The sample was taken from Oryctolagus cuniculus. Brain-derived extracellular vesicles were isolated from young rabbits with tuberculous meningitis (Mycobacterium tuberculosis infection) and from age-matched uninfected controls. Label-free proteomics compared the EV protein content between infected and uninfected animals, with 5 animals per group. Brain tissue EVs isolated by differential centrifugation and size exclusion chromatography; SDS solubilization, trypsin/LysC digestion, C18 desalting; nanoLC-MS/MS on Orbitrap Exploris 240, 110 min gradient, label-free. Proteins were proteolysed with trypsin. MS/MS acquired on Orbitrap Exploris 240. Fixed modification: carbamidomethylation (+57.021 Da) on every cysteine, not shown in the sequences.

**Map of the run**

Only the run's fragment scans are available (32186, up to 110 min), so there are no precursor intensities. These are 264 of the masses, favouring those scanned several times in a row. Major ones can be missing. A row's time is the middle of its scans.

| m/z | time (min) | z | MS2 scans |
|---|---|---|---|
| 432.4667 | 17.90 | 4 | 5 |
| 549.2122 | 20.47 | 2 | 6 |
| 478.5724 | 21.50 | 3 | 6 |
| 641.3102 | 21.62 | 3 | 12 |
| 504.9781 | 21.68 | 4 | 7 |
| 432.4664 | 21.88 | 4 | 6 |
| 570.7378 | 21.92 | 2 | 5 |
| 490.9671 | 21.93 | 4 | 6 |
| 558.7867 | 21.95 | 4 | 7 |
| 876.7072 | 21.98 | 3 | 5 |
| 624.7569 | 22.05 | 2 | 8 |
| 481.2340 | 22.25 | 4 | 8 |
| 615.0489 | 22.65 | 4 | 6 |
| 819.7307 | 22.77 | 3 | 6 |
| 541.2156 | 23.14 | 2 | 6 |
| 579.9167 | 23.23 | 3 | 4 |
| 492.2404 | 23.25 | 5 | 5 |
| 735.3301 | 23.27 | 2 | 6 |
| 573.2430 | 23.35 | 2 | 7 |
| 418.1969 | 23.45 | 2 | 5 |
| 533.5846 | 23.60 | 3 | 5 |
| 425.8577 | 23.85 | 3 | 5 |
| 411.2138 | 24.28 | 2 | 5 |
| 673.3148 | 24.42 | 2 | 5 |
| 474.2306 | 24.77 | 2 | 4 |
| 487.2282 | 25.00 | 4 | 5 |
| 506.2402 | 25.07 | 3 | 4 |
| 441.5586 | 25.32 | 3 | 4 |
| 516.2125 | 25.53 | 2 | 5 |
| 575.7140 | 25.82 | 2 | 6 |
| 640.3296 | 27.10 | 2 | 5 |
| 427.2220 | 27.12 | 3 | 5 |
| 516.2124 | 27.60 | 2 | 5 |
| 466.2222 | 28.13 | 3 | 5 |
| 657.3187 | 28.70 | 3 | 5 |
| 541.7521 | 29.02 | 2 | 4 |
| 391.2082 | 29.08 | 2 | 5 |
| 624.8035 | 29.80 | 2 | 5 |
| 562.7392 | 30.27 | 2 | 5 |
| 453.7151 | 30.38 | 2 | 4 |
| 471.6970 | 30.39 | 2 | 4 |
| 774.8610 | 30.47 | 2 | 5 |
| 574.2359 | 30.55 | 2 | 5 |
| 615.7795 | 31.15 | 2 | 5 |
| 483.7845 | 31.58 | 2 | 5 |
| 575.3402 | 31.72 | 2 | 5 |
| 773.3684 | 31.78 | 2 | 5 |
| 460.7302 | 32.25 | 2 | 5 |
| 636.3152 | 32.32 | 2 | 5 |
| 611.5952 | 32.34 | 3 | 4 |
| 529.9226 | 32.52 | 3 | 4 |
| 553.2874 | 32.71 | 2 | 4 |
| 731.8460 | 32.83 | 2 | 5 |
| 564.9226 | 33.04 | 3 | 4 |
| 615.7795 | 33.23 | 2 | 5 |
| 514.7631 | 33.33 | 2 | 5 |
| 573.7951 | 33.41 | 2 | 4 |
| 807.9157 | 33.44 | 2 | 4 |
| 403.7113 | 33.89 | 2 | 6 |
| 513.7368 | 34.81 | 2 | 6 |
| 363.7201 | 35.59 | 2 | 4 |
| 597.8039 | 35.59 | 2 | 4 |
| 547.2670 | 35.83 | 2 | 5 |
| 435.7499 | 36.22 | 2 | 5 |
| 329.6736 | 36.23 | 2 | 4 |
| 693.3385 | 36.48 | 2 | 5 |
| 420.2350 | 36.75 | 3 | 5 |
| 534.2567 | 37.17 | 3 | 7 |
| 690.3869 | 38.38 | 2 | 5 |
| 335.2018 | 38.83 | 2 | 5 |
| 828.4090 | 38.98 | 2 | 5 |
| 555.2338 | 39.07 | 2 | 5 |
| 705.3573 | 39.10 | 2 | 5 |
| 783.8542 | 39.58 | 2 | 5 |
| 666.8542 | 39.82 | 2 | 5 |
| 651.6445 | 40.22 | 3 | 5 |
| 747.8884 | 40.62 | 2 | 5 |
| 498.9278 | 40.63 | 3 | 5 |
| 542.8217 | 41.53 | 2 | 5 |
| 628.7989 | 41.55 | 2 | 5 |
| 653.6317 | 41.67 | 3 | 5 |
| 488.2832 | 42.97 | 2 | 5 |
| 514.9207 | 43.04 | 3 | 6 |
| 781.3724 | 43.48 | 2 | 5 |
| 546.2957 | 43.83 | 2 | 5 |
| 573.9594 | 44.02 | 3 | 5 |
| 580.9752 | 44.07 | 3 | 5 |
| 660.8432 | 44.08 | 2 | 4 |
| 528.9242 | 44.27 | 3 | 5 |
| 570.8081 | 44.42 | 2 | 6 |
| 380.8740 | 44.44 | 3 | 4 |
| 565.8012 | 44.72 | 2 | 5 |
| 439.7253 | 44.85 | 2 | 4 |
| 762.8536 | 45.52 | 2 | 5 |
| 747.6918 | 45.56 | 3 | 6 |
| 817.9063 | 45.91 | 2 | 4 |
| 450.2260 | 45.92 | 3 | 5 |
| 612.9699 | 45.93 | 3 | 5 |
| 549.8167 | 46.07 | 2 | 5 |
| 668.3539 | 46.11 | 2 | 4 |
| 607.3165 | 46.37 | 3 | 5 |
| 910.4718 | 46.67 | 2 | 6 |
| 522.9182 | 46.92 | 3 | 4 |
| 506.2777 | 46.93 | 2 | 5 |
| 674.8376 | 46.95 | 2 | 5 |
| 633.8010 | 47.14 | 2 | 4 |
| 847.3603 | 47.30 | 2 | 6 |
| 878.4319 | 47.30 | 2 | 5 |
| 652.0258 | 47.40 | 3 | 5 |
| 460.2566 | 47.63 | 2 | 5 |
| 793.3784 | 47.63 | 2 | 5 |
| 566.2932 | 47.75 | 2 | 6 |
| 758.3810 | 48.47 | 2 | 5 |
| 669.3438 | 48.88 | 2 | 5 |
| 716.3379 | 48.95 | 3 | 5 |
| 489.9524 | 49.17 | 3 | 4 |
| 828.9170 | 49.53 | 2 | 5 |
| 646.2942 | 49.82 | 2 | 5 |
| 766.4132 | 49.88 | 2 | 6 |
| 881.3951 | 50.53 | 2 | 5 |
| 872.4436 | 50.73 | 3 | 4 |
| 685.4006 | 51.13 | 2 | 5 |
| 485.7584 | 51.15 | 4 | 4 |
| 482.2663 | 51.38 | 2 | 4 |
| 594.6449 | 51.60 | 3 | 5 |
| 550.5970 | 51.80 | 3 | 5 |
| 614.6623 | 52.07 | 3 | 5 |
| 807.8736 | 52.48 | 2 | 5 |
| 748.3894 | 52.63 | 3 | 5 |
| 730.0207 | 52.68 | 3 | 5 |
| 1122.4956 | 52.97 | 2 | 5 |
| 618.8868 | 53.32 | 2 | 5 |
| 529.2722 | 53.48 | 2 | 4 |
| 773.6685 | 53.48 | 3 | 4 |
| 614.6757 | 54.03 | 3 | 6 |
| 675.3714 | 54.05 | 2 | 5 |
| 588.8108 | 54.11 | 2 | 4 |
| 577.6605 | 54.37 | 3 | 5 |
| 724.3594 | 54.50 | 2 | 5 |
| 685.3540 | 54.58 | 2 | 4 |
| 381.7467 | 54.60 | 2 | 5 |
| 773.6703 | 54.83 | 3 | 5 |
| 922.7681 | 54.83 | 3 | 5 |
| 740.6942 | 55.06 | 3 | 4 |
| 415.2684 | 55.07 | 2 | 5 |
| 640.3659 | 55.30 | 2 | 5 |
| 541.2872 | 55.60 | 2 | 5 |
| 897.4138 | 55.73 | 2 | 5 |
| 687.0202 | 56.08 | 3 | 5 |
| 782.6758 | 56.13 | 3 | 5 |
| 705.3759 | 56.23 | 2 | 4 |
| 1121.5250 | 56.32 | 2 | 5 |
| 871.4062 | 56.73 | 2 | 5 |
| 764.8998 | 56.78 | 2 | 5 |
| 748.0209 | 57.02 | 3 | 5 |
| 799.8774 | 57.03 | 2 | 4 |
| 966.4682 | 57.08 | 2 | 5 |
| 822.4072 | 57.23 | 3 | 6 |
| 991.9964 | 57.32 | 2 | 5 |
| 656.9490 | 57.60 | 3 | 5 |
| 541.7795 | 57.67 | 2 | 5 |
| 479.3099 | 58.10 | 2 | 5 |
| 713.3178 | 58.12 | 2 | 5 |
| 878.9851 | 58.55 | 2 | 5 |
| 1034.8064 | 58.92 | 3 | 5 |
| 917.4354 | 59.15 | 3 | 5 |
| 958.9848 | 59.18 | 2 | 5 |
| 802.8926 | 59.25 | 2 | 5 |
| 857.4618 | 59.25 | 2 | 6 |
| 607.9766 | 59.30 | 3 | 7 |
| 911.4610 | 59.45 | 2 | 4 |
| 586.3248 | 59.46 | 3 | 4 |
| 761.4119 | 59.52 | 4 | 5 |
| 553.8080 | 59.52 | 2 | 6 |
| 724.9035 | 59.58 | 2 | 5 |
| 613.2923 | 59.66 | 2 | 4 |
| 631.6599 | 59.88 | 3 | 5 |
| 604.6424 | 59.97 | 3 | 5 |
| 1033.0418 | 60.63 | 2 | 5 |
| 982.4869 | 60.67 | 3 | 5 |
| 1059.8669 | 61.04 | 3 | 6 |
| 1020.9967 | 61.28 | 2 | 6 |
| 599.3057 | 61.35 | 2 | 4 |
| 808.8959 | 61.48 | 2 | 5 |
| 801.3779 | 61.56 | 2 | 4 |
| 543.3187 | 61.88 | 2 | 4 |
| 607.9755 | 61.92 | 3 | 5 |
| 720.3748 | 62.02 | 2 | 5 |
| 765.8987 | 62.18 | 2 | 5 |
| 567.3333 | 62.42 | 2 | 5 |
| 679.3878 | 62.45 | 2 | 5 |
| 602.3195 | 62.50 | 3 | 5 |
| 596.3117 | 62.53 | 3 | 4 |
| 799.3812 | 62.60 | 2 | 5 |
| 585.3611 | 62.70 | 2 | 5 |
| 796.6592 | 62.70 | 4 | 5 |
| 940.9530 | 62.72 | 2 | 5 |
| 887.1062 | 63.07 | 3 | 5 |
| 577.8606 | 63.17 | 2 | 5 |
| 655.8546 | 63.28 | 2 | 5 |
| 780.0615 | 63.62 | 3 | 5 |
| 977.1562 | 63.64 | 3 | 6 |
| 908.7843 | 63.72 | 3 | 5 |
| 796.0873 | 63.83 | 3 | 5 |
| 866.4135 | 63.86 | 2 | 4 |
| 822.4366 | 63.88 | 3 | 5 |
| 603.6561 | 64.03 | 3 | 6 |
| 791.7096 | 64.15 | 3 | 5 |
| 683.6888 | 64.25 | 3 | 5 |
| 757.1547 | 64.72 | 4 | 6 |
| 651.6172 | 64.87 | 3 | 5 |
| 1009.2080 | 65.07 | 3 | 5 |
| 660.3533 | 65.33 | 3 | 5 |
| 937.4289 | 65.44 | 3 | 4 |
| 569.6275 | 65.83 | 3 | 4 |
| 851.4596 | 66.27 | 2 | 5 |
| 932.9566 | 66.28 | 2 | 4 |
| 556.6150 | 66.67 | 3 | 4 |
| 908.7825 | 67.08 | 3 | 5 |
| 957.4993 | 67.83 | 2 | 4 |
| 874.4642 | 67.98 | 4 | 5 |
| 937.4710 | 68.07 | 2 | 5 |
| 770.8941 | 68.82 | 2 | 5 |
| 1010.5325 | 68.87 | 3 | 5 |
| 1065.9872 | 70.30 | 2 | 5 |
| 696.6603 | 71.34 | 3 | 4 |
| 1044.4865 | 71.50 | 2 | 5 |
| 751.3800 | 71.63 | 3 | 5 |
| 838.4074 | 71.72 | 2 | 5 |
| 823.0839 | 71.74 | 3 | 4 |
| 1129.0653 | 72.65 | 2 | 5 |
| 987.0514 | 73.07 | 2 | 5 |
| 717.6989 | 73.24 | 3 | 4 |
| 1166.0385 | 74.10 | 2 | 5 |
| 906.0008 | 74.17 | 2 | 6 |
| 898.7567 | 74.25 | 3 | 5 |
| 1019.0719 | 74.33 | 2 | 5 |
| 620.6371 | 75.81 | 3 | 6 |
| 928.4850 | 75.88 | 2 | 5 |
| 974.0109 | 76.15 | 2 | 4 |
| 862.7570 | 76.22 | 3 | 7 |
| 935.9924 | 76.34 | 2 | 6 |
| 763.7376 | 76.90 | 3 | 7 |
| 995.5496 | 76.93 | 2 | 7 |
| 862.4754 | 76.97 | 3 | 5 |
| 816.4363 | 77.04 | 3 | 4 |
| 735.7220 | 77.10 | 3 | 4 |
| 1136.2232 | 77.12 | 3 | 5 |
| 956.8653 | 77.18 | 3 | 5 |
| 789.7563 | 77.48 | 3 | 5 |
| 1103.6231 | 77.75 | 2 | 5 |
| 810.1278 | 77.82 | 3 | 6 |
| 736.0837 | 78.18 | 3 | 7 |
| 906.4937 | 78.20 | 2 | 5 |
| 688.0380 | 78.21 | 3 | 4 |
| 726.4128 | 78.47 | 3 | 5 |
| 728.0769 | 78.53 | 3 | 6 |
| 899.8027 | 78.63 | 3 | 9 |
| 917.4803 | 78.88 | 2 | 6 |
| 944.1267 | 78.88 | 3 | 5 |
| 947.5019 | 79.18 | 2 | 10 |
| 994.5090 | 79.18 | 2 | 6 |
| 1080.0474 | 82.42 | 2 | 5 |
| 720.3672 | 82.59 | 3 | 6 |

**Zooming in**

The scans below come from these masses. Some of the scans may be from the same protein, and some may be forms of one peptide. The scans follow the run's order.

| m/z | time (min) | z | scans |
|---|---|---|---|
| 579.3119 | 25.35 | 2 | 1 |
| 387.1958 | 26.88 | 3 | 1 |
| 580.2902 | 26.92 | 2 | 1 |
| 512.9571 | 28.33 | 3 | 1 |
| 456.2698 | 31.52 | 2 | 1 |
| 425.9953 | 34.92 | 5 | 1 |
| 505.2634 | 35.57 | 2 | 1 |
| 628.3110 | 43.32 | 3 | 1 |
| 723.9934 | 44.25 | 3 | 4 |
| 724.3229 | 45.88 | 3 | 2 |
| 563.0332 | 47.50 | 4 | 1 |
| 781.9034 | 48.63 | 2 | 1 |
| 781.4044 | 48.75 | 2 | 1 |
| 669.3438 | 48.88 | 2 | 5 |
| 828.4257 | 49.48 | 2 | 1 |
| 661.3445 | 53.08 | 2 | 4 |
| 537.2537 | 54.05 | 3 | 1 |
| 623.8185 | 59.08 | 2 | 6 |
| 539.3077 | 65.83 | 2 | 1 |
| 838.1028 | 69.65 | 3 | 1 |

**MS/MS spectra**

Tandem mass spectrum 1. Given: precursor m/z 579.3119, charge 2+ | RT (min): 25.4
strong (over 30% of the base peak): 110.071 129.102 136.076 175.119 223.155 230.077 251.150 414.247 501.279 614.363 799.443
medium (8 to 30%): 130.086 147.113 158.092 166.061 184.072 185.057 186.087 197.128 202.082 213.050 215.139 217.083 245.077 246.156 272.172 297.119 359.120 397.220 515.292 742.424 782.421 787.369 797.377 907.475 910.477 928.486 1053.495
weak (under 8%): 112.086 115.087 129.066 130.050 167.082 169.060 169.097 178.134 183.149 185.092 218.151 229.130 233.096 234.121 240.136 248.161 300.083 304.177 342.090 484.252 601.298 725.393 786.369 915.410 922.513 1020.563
Potential peptides:
#1 HLASATTDLTK - 99%
Peak assignments:
m/z 110.07: immonium H
m/z 129.10: y1-H2O
m/z 130.09: y1-NH3
m/z 147.11: y1
m/z 223.16: a2
m/z 248.16: y2
m/z 251.15: b2
m/z 304.18: b3-H2O
m/z 797.38: b8
m/z 907.48: y9
m/z 1020.56: y10

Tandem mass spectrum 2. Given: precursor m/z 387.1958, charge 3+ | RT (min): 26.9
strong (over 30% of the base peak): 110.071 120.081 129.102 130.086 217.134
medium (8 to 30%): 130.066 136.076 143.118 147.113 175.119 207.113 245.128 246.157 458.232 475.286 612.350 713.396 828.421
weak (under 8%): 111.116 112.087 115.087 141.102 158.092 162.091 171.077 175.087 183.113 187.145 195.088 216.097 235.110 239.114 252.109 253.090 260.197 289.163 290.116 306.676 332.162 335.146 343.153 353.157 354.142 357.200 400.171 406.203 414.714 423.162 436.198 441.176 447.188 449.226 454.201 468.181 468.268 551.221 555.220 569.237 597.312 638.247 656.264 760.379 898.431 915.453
Potential peptides:
#1 PFSN[Deamidated]THNTLK - 99%
Peak assignments:
m/z 110.07: immonium H
m/z 120.08: immonium F
m/z 129.10: y1-H2O
m/z 130.09: y1-NH3
m/z 147.11: y1
m/z 207.11: int FS-CO
m/z 216.10: int NT
m/z 217.13: a2
m/z 235.11: int FS
m/z 239.11: int TH
m/z 245.13: b2
m/z 252.11: int HN
m/z 260.20: y2
m/z 306.68: y5 2+
m/z 332.16: b3
m/z 335.15: int THN-H2O
m/z 343.15: b6 2+
m/z 353.16: int THN
m/z 354.14: int N[Deamidated]TH
m/z 357.20: y6 2+
m/z 400.17: b7 2+
m/z 406.20: y7-NH3 2+
m/z 414.71: y7 2+
m/z 441.18: int SN[Deamidated]TH
m/z 447.19: b4
m/z 449.23: y8-H2O 2+
m/z 454.20: int THNT
m/z 458.23: y8 2+
m/z 468.18: int N[Deamidated]THN
m/z 475.29: y4
m/z 612.35: y5
m/z 713.40: y6
m/z 828.42: y7
m/z 898.43: y8-NH3
m/z 915.45: y8

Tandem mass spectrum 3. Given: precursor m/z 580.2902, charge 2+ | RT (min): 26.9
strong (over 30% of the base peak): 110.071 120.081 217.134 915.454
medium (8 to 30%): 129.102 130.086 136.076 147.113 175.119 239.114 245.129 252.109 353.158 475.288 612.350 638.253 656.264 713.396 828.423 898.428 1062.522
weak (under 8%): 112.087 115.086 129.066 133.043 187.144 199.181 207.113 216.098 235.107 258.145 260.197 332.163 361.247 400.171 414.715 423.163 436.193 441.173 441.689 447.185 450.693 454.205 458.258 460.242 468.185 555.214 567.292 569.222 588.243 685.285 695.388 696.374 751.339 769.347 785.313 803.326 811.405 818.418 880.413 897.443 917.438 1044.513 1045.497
Same neutral mass as scan 2, in a different charge state and at about the same time. Recurring here: that scan's y1, y2, y4, y5, y6, y7, y7 2+ and y8.
Potential peptides:
#1 PFSN[Deamidated]THNTLK - 99%
Peak assignments:
m/z 110.07: immonium H
m/z 120.08: immonium F
m/z 129.10: y1-H2O
m/z 130.09: y1-NH3
m/z 147.11: y1
m/z 207.11: int FS-CO
m/z 216.10: int NT
m/z 217.13: a2
m/z 235.11: int FS
m/z 239.11: int TH
m/z 245.13: b2
m/z 252.11: int HN
m/z 260.20: y2
m/z 332.16: b3
m/z 353.16: int THN
m/z 361.25: y3
m/z 400.17: b7 2+
m/z 414.72: y7 2+
m/z 441.17: int SN[Deamidated]TH
m/z 441.69: b8-H2O 2+
m/z 447.19: b4
m/z 450.69: b8 2+
m/z 454.21: int THNT
m/z 458.26: y4-NH3
m/z 468.19: int N[Deamidated]THN
m/z 475.29: y4
m/z 612.35: y5
m/z 685.29: b6
m/z 695.39: y6-H2O
m/z 696.37: y6-NH3
m/z 713.40: y6
m/z 811.41: y7-NH3
m/z 828.42: y7
m/z 897.44: y8-H2O
m/z 898.43: y8-NH3
m/z 915.45: y8
m/z 1044.51: y9-H2O
m/z 1045.50: y9-NH3
m/z 1062.52: y9

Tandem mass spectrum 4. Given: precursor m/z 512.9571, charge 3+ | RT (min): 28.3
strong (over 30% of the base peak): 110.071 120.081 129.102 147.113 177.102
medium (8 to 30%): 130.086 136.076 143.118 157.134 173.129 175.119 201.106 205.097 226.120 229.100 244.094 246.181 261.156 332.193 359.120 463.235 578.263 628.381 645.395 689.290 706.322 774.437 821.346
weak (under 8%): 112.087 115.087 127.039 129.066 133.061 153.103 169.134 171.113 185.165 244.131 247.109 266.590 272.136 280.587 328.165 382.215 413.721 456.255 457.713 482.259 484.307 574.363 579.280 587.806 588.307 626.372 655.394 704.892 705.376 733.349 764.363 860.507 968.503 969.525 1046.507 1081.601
Potential peptides:
#1 KPMVLGHEAAGTVVK - 99%
Peak assignments:
m/z 110.07: immonium H
m/z 129.10: y1-H2O
m/z 130.09: y1-NH3
m/z 147.11: y1
m/z 173.13: y3 2+
m/z 246.18: y2
m/z 382.22: b7 2+
m/z 482.26: b9 2+
m/z 574.36: y6
m/z 587.81: b12-H2O 2+
m/z 588.31: b12-H2O 2+ iso1
m/z 626.37: b6
m/z 645.40: y7
m/z 704.89: y14 2+
m/z 774.44: y8
m/z 1081.60: y11

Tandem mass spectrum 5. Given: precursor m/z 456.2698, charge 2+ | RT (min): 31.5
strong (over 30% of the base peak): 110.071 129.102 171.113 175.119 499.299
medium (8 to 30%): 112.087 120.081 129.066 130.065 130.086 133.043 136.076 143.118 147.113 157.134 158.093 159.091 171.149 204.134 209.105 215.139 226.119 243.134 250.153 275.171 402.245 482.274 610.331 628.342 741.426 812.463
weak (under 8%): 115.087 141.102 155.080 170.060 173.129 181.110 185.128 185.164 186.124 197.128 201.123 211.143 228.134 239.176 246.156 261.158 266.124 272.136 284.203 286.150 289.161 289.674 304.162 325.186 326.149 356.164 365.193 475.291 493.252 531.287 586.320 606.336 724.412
Potential peptides:
#1 VAIEPGAVR - 99%
Peak assignments:
m/z 112.09: immonium R-NH3
m/z 143.12: a2
m/z 158.09: y1-NH3
m/z 171.11: b2
m/z 175.12: y1
m/z 226.12: int PGA
m/z 250.15: y5 2+
m/z 325.19: int PGAV
m/z 402.25: y4
m/z 482.27: y5-NH3
m/z 499.30: y5
m/z 610.33: y6-H2O
m/z 628.34: y6
m/z 741.43: y7
m/z 812.46: y8
Probable second peptide in the scan: GAVHQLCQSLAGK/3 at m/z 456.91, with b2 129.07, y1 147.11, y2 204.13, b3 228.13, y3 275.17, b4 365.19, y5 475.29, b5 493.25, b6 606.34

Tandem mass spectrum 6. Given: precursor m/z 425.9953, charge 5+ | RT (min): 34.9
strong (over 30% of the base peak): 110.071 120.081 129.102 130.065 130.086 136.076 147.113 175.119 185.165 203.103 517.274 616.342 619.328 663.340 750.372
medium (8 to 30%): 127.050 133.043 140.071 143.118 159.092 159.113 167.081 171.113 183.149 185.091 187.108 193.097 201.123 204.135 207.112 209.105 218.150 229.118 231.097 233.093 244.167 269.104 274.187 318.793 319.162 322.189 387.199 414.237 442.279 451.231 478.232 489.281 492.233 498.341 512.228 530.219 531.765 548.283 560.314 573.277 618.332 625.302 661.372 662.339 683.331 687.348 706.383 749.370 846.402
Potential peptides:
#1 MHSVGICGSDVHYWQHGR - 90%
Peak assignments:
m/z 110.07: immonium H
m/z 133.04: immonium C(cam)
m/z 136.08: immonium Y
m/z 159.09: immonium W
m/z 175.12: y1
m/z 269.10: b2
m/z 492.23: y7 2+
m/z 512.23: b5
m/z 625.30: b6
m/z 683.33: y5
m/z 846.40: y6

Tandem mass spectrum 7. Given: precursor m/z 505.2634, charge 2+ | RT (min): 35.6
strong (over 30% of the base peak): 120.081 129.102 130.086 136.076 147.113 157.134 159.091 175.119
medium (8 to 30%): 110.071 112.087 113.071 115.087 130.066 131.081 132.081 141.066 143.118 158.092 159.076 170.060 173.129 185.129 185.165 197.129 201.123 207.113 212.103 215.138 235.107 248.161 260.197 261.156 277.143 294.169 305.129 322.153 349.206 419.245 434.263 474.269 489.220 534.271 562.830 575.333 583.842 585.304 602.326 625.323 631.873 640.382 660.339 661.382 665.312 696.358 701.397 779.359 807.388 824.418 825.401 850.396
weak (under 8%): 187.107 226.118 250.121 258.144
Potential peptides:
#1 ALEAFETTK - 99%
Peak assignments:
m/z 120.08: immonium F
m/z 129.10: y1-H2O
m/z 130.09: y1-NH3
m/z 147.11: y1
m/z 157.13: a2
m/z 185.13: b2
m/z 248.16: y2
m/z 349.21: y3
m/z 625.32: y5
m/z 696.36: y6
m/z 807.39: y7-H2O
m/z 825.40: y7
Probable second peptide in the scan: ASANMDLMR/2 at m/z 504.73, with b2 159.08, y1 175.12, y3 419.25, y4 534.27, y5 665.31, y6 779.36, y7 850.40

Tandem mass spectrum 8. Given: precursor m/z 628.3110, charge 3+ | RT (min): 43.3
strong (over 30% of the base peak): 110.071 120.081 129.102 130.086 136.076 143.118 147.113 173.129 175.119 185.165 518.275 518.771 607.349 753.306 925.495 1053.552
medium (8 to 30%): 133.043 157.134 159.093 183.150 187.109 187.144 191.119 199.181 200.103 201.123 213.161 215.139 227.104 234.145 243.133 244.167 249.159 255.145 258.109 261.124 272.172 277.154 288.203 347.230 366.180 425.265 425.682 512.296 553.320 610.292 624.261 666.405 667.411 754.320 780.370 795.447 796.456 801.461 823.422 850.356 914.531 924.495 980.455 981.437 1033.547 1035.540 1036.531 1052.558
Potential peptides:
#1 LDHEEEPPLSEPYLSK - 90%
Peak assignments:
m/z 110.07: immonium H
m/z 129.10: y1-H2O
m/z 130.09: y1-NH3
m/z 136.08: immonium Y
m/z 147.11: y1
m/z 201.12: a2
m/z 234.15: y2
m/z 347.23: y3
m/z 366.18: b3
m/z 425.68: b7 2+
m/z 607.35: y5
m/z 624.26: b5
m/z 753.31: b6
m/z 823.42: y7
m/z 850.36: b7
m/z 1033.55: y9

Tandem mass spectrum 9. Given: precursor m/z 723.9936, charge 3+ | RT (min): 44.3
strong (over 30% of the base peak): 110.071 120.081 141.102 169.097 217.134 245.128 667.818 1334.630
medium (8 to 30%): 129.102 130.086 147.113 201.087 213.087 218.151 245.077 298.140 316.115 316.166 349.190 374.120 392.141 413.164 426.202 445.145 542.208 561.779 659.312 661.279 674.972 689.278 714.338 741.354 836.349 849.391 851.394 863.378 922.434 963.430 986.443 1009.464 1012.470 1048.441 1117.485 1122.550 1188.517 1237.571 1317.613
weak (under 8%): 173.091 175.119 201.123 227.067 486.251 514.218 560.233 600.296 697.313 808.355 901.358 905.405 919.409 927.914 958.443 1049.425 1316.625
Potential peptides:
#1 FPAEDEFPDLSAHNNHMAK - 99%
Peak assignments:
m/z 110.07: immonium H
m/z 120.08: immonium F
m/z 129.10: y1-H2O
m/z 130.09: y1-NH3
m/z 141.10: int PA-CO
m/z 147.11: y1
m/z 169.10: int PA
m/z 173.09: int AE-CO
m/z 201.09: int AE
m/z 201.12: y2-NH3
m/z 213.09: int PD
m/z 217.13: a2
m/z 218.15: y2
m/z 227.07: int ED-H2O
m/z 245.08: int ED
m/z 245.13: b2
m/z 298.14: int PAE
m/z 316.12: int AED
m/z 316.17: b3
m/z 349.19: y3
m/z 374.12: int EDE
m/z 413.16: int PAED
m/z 426.20: y7 2+
m/z 486.25: y4
m/z 542.21: int PAEDE
m/z 560.23: b5
m/z 561.78: y10 2+
m/z 600.30: y5
m/z 659.31: y12-NH3 2+
m/z 667.82: y12 2+
m/z 674.97: y18 3+
m/z 689.28: b6
m/z 697.31: y6-NH3
m/z 714.34: y6
m/z 741.35: y13 2+
m/z 808.36: a7
m/z 836.35: b7
m/z 851.39: y7
m/z 905.41: y8-NH3
m/z 922.43: y8
m/z 927.91: y16 2+
m/z 963.43: y17 2+
m/z 1009.46: y9
m/z 1122.55: y10
m/z 1237.57: y11
m/z 1316.63: y12-H2O
m/z 1317.61: y12-NH3
m/z 1334.63: y12

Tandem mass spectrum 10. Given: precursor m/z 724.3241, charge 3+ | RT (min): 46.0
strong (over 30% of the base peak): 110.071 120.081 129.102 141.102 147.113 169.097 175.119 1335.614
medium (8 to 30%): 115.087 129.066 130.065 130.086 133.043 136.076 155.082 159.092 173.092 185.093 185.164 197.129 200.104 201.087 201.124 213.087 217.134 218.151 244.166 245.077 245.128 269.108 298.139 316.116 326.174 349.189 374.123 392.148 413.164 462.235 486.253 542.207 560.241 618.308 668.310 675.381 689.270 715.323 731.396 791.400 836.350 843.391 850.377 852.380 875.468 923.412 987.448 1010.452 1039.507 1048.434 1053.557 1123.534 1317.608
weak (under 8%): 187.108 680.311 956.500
Against scan 9, the neutral mass is about 0.99 Da heavier. Recurring here: scan 9's b2, b5, b6, b7, y1, y2, y3 and y4. Moved by the same mass: scan 9's y6 to 715.32, y7 to 852.38, y8 to 923.41, y9 to 1010.45, y10 to 1123.53.
Potential peptides:
#1 FPAEDEFPDLSAHNN[Deamidated]HMAK - 55%
#2 FPAEDEFPDLSAHN[Deamidated]NHMAK - 40%
Positional isomers that this scan does not fully resolve.
Peak assignments (best match):
m/z 110.07: immonium H
m/z 120.08: immonium F
m/z 129.10: y1-H2O
m/z 130.09: y1-NH3
m/z 141.10: int PA-CO
m/z 147.11: y1
m/z 169.10: int PA
m/z 173.09: int AE-CO
m/z 185.09: int PD-CO
m/z 201.09: int AE
m/z 201.12: y2-NH3
m/z 213.09: int PD
m/z 217.13: a2
m/z 218.15: y2
m/z 245.08: int ED
m/z 245.13: b2
m/z 269.11: int HM
m/z 298.14: int PAE
m/z 316.12: int AED
m/z 326.17: int PDL
m/z 349.19: y3
m/z 374.12: int EDE
m/z 392.15: int DEF
m/z 486.25: y4
m/z 542.21: int PAEDE
m/z 560.24: b5
m/z 668.31: y12 2+
m/z 689.27: b6
m/z 715.32: y6
m/z 836.35: b7
m/z 852.38: y7
m/z 923.41: y8
m/z 1010.45: y9
m/z 1048.43: b9
m/z 1123.53: y10
m/z 1317.61: y12-H2O
m/z 1335.61: y12

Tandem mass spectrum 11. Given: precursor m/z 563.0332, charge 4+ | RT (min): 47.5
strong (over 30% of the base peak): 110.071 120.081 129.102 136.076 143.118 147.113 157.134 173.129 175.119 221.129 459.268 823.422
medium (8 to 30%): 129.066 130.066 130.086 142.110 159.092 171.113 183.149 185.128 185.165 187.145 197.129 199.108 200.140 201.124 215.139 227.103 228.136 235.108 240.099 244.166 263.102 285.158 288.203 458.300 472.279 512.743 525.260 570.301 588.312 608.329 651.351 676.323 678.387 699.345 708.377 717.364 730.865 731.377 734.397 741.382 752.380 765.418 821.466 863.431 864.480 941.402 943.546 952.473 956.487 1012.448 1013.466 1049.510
Potential peptides:
#1 TFTGEHVLALMPEAGSPQHAR - 90%
Peak assignments:
m/z 110.07: immonium H
m/z 120.08: immonium F
m/z 175.12: y1
m/z 221.13: a2
m/z 525.26: y10 2+
m/z 608.33: y5
m/z 730.87: y14-NH3 2+
m/z 752.38: y7
m/z 823.42: y8
m/z 952.47: y9
m/z 956.49: b9
m/z 1049.51: y10

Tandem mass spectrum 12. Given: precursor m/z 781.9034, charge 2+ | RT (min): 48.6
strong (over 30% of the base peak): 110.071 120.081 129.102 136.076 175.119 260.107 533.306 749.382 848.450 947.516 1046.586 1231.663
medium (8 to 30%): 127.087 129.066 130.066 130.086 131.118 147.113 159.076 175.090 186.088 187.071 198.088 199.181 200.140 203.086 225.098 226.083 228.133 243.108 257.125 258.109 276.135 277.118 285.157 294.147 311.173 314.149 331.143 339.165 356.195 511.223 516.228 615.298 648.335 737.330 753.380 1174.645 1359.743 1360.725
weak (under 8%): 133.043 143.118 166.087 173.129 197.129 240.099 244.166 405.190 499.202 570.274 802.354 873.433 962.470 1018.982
Potential peptides:
#1 AMGAGQVVVTDLSASR picked at isotope +1 - 99%
Peak assignments:
m/z 129.07: int GA
m/z 159.08: int SA
m/z 175.09: a2
m/z 175.12: y1
m/z 186.09: int GQ
m/z 200.14: int QV-CO
m/z 203.09: b2
m/z 228.13: int QV
m/z 257.13: int AGQ
m/z 260.11: b3
m/z 285.16: int GQV
m/z 314.15: int GAGQ
m/z 331.14: b4
m/z 356.20: int AGQV
m/z 499.20: b6-NH3
m/z 516.23: b6
m/z 533.31: y5
m/z 615.30: b7
m/z 648.34: y6
m/z 749.38: y7
m/z 848.45: y8
m/z 947.52: y9
m/z 1046.59: y10
m/z 1174.65: y11
m/z 1231.66: y12
m/z 1359.74: y14

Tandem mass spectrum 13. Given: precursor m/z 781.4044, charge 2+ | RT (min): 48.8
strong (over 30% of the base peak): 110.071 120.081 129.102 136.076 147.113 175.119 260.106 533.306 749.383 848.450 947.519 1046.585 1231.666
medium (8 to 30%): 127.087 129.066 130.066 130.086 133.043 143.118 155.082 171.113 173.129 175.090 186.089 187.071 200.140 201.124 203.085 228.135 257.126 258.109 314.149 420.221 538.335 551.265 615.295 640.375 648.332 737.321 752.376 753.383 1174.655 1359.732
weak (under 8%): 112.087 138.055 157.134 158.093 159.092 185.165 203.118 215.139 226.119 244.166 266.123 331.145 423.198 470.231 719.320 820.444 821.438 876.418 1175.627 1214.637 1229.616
Potential peptides:
#1 AMGAGQVVVTDLSASR - 99%
Peak assignments:
m/z 112.09: immonium R-NH3
m/z 129.07: int GA
m/z 158.09: y1-NH3
m/z 173.13: int VT-CO
m/z 175.09: a2
m/z 175.12: y1
m/z 186.09: int GQ
m/z 200.14: int QV-CO
m/z 201.12: int VT
m/z 203.09: b2
m/z 228.14: int QV
m/z 257.13: int AGQ
m/z 260.11: b3
m/z 314.15: int GAGQ
m/z 331.15: b4
m/z 420.22: y4
m/z 533.31: y5
m/z 615.30: b7
m/z 648.33: y6
m/z 749.38: y7
m/z 848.45: y8
m/z 947.52: y9
m/z 1046.59: y10
m/z 1174.66: y11
m/z 1214.64: y12-NH3
m/z 1229.62: b13
m/z 1231.67: y12
m/z 1359.73: y14

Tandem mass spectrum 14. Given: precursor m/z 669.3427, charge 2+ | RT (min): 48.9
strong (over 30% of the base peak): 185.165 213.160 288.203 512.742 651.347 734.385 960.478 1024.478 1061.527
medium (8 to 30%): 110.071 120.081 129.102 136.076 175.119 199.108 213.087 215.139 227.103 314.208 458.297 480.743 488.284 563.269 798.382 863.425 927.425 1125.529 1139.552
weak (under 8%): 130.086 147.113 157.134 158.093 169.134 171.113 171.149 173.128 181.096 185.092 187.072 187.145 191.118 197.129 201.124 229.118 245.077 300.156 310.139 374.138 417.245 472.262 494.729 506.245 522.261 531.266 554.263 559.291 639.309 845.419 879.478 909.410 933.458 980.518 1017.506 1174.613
Potential peptides:
#1 VLTPEM[Oxidation]YAELR - 99%
Peak assignments:
m/z 136.08: immonium Y
m/z 158.09: y1-NH3
m/z 171.11: int TP-CO
m/z 175.12: y1
m/z 181.10: int TP-H2O
m/z 185.17: a2
m/z 187.15: int LT-CO
m/z 197.13: int LT-H2O
m/z 199.11: int TP
m/z 213.16: b2
m/z 215.14: int LT
m/z 227.10: int PE
m/z 288.20: y2
m/z 314.21: b3
m/z 374.14: int PEM[Oxidation]
m/z 417.25: y3
m/z 480.74: y8-CH4SO 2+
m/z 488.28: y4
m/z 512.74: y8 2+
m/z 531.27: y9-CH4SO 2+
m/z 554.26: y9-H2O 2+
m/z 563.27: y9 2+
m/z 651.35: y5
m/z 734.39: y6-CH4SO
m/z 798.38: y6
m/z 863.43: y7-CH4SO
m/z 909.41: y7-H2O
m/z 927.43: y7
m/z 960.48: y8-CH4SO
m/z 1024.48: y8
m/z 1061.53: y9-CH4SO
m/z 1125.53: y9
m/z 1174.61: y10-CH4SO

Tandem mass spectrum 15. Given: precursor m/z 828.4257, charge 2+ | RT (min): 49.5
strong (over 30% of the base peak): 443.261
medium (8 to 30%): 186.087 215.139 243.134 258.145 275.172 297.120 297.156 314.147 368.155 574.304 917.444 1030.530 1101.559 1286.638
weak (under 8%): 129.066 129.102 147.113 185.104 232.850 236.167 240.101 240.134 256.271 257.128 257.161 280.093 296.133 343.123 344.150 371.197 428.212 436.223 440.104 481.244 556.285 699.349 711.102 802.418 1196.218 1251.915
Potential peptides:
#1 LEQGQAINDLMPAQK - 99%
Peak assignments:
m/z 129.10: y1-H2O
m/z 147.11: y1
m/z 186.09: int QG
m/z 215.14: a2
m/z 243.13: b2
m/z 257.13: int GQA
m/z 257.16: y2-H2O
m/z 258.15: y2-NH3
m/z 275.17: y2
m/z 297.16: int PAQ
m/z 314.15: int QGQ
m/z 371.20: b3
m/z 428.21: b4
m/z 443.26: y4
m/z 574.30: y5
m/z 802.42: y7

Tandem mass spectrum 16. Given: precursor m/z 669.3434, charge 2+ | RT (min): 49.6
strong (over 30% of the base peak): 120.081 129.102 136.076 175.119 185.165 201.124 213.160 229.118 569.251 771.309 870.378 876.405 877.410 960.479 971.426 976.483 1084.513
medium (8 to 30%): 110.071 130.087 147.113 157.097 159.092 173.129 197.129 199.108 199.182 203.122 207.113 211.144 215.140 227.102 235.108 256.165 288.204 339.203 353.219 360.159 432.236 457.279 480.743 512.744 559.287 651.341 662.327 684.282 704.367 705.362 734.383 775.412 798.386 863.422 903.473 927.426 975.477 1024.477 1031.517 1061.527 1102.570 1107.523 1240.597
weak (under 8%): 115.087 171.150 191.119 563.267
The same precursor as scan 14. Recurring here: scan 14's y1, y2, y5, y6, y7, y8, y8 2+ and y9 2+.
Potential peptides:
#1 VLTPEM[Oxidation]YAELR - 99%
Peak assignments:
m/z 136.08: immonium Y
m/z 175.12: y1
m/z 185.17: a2
m/z 213.16: b2
m/z 288.20: y2
m/z 480.74: y8-CH4SO 2+
m/z 512.74: y8 2+
m/z 563.27: y9 2+
m/z 651.34: y5
m/z 734.38: y6-CH4SO
m/z 798.39: y6
m/z 863.42: y7-CH4SO
m/z 927.43: y7
m/z 960.48: y8-CH4SO
m/z 1024.48: y8
m/z 1061.53: y9-CH4SO
m/z 1107.52: y9-H2O
Probable second peptide in the scan: VGVLTVSDSCFR/2 at m/z 670.34, with b2 157.10, b3 256.17, y4 569.25, y5 684.28, y6 771.31, y7 870.38, y8 971.43, y9 1084.51, y11 1240.60

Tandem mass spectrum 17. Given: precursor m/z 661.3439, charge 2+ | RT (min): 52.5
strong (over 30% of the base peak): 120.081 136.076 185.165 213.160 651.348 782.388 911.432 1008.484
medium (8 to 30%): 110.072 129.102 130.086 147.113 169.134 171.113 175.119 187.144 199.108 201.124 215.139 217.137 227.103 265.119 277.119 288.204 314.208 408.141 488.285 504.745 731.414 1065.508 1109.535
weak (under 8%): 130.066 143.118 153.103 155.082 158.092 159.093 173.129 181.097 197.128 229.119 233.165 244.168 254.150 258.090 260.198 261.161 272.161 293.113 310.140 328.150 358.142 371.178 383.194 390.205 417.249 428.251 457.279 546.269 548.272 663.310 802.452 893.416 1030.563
Against scan 14, this peptide measures about 16.00 Da lighter. The peaks in common include scan 14's b2, b3, y1, y2, y3, y4 and y5. Moved by the same mass, divided by the ion's charge: scan 14's y6 to 782.39, y7 to 911.43, y8 to 1008.48, y8 2+ to 504.75, y9 to 1109.54.
Potential peptides:
#1 VLTPEMYAELR - 99%
Peak assignments:
m/z 136.08: immonium Y
m/z 158.09: y1-NH3
m/z 171.11: int TP-CO
m/z 175.12: y1
m/z 181.10: int TP-H2O
m/z 185.17: a2
m/z 187.14: int LT-CO
m/z 197.13: int LT-H2O
m/z 199.11: int TP
m/z 213.16: b2
m/z 215.14: int LT
m/z 227.10: int PE
m/z 288.20: y2
m/z 310.14: int TPE-H2O
m/z 314.21: b3
m/z 328.15: int TPE
m/z 358.14: int PEM
m/z 417.25: y3
m/z 488.29: y4
m/z 504.75: y8 2+
m/z 546.27: y9-H2O 2+
m/z 651.35: y5
m/z 782.39: y6
m/z 893.42: y7-H2O
m/z 911.43: y7
m/z 1008.48: y8
m/z 1109.54: y9

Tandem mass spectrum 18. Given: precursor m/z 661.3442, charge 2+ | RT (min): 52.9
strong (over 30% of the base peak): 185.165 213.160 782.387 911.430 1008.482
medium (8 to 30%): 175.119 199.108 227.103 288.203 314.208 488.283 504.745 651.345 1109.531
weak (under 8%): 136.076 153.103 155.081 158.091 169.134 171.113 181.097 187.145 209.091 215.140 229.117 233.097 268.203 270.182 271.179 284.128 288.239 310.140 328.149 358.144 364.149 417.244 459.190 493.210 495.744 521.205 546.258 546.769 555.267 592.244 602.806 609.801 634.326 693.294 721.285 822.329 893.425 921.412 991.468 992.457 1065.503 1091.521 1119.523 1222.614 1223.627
The same precursor as scan 17 and at about the same time. The peaks in common include scan 17's y3, y4, y5, y6, y7, y8, y8 2+ and y9.
Potential peptides:
#1 VLTPEMYAELR - 99%
Peak assignments:
m/z 136.08: immonium Y
m/z 158.09: y1-NH3
m/z 171.11: int TP-CO
m/z 175.12: y1
m/z 181.10: int TP-H2O
m/z 185.17: a2
m/z 187.15: int LT-CO
m/z 199.11: int TP
m/z 209.09: int PE-H2O
m/z 213.16: b2
m/z 215.14: int LT
m/z 227.10: int PE
m/z 271.18: y2-NH3
m/z 288.20: y2
m/z 310.14: int TPE-H2O
m/z 314.21: b3
m/z 328.15: int TPE
m/z 358.14: int PEM
m/z 364.15: int YAE
m/z 417.24: y3
m/z 459.19: int TPEM
m/z 488.28: y4
m/z 495.74: y8-H2O 2+
m/z 504.75: y8 2+
m/z 521.21: int PEMY
m/z 546.26: y9-H2O 2+
m/z 555.27: y9 2+
m/z 592.24: int PEMYA
m/z 602.81: y10-H2O 2+
m/z 634.33: y5-NH3
m/z 651.35: y5
m/z 721.29: int PEMYAE
m/z 782.39: y6
m/z 893.43: y7-H2O
m/z 911.43: y7
m/z 1008.48: y8
m/z 1091.52: y9-H2O
m/z 1109.53: y9
m/z 1222.61: y10
m/z 1223.63: y10 iso1

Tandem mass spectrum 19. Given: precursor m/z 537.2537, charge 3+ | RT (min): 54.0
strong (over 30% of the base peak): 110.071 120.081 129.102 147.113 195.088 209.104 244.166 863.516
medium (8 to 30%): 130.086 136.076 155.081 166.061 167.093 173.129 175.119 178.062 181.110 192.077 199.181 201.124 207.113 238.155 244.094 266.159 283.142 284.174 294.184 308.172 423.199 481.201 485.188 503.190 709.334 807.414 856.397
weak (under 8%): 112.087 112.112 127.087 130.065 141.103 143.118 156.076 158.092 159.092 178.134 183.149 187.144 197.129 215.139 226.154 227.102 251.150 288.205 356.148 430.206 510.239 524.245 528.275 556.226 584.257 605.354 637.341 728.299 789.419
Potential peptides:
#1 APEEEVVFDFYHK - 90%
Peak assignments:
m/z 110.07: immonium H
m/z 120.08: immonium F
m/z 129.10: y1-H2O
m/z 130.09: y1-NH3
m/z 136.08: immonium Y
m/z 141.10: a2
m/z 147.11: y1
m/z 284.17: y2
m/z 356.15: int PEE
m/z 430.21: y3-NH3
m/z 485.19: int PEEE
m/z 556.23: b5
m/z 584.26: int PEEEV
m/z 709.33: y5
m/z 856.40: y6

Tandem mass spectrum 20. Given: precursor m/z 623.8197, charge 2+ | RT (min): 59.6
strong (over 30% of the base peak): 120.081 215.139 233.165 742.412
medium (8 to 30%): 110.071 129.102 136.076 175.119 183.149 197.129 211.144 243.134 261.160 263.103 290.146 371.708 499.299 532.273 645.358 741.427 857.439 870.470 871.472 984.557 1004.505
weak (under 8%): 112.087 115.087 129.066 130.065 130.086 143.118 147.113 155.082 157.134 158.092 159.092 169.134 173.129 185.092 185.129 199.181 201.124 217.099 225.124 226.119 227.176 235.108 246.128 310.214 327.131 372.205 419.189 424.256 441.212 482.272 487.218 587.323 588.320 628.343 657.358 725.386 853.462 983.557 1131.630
Potential peptides:
#1 ELFDPIIEDR - 99%
Peak assignments:
m/z 112.09: immonium R-NH3
m/z 120.08: immonium F
m/z 158.09: y1-NH3
m/z 175.12: y1
m/z 183.15: int PI-CO
m/z 199.18: int II-CO
m/z 211.14: int PI
m/z 215.14: a2
m/z 225.12: b2-H2O
m/z 227.18: int II
m/z 233.17: int LF-CO
m/z 235.11: int FD-CO
m/z 243.13: b2
m/z 261.16: int LF
m/z 263.10: int FD
m/z 290.15: y2
m/z 371.71: y6 2+
m/z 419.19: y3
m/z 487.22: b4-H2O
m/z 532.27: y4
m/z 645.36: y5
m/z 725.39: y6-NH3
m/z 742.41: y6
m/z 857.44: y7
m/z 1004.51: y8

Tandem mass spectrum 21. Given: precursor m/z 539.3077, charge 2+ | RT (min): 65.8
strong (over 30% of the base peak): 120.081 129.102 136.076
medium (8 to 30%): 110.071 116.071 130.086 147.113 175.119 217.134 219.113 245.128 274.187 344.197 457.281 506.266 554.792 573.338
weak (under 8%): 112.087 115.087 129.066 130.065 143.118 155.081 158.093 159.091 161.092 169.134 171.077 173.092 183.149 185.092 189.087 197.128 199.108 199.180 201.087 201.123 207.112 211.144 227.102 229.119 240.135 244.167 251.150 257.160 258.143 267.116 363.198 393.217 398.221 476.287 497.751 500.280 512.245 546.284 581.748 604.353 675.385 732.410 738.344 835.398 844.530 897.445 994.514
Potential peptides: no peptide assigned

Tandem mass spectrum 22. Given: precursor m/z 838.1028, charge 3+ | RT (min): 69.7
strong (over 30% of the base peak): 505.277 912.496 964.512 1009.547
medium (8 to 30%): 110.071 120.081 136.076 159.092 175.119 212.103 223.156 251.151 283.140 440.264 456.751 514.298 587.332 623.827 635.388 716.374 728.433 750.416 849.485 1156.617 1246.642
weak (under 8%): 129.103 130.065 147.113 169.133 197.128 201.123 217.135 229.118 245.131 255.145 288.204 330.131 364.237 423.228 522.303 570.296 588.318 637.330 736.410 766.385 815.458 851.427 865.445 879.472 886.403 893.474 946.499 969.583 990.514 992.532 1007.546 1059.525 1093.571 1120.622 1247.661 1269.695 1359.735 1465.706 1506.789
Potential peptides:
#1 HLSDAIVEVEEAVIQIHDPELR - 99%
Peak assignments:
m/z 110.07: immonium H
m/z 175.12: y1
m/z 223.16: a2
m/z 251.15: b2
m/z 288.20: y2
m/z 330.13: int EEA
m/z 514.30: y4
m/z 637.33: b6
m/z 736.41: b7
m/z 766.39: y6
m/z 865.45: b8
m/z 879.47: y7
m/z 946.50: b9-H2O
m/z 964.51: b9
m/z 990.51: y8-NH3
m/z 1007.55: y8
m/z 1093.57: b10
m/z 1120.62: y9

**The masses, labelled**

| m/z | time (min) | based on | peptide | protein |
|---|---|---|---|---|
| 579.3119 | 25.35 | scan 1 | HLASATTDLTK | GDAP1L1 |
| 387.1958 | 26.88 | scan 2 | PFSN[Deamidated]THNTLK | CKB |
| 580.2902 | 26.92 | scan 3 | PFSN[Deamidated]THNTLK | CKB |
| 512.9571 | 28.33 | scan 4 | KPMVLGHEAAGTVVK | SORD |
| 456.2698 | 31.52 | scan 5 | VAIEPGAVR | SORD |
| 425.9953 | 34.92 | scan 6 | MHSVGICGSDVHYWQHGR | SORD |
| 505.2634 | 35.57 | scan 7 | ALEAFETTK | SORD |
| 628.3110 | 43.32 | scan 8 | LDHEEEPPLSEPYLSK | GDAP1L1 |
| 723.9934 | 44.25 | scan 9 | FPAEDEFPDLSAHNNHMAK | CKB |
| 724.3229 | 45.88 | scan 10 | FPAEDEFPDLSAHNN[Deamidated]HMAK (site uncertain) | CKB |
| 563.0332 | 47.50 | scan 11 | TFTGEHVLALMPEAGSPQHAR | GDAP1L1 |
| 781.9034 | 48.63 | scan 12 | AMGAGQVVVTDLSASR picked at isotope +1 | SORD |
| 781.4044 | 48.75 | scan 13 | AMGAGQVVVTDLSASR | SORD |
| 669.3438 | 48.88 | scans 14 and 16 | VLTPEM[Oxidation]YAELR | a variant or close relative of CKB |
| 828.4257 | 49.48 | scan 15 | LEQGQAINDLMPAQK | a variant or close relative of CKB |
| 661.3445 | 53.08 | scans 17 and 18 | VLTPEMYAELR | a variant or close relative of CKB |
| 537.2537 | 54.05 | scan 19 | APEEEVVFDFYHK | UBR1 |
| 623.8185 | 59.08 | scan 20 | ELFDPIIEDR | CKB |
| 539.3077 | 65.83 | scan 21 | unknown | - |
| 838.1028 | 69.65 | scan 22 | HLSDAIVEVEEAVIQIHDPELR | AVL9 |

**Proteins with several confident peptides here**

- Scans 1, 8 and 11: 3 peptides of Ganglioside induced differentiation associated protein 1 like 1 (GDAP1L1, A0A5F9D9V1). These scans cover residues 160-180 and 223-249 of its 406 residues.
- Scans 2, 3, 9, 10, 14, 15, 16, 17, 18 and 20: 5 peptides of Creatine kinase B-type (CKB, P00567) or of its close relatives.
- Scans 4, 5, 6, 7, 12 and 13: 5 peptides of Sorbitol dehydrogenase (SORD, G1T704). These scans cover residues 39-56, 64-78, 92-100, 194-209 and 330-338 of its 356 residues.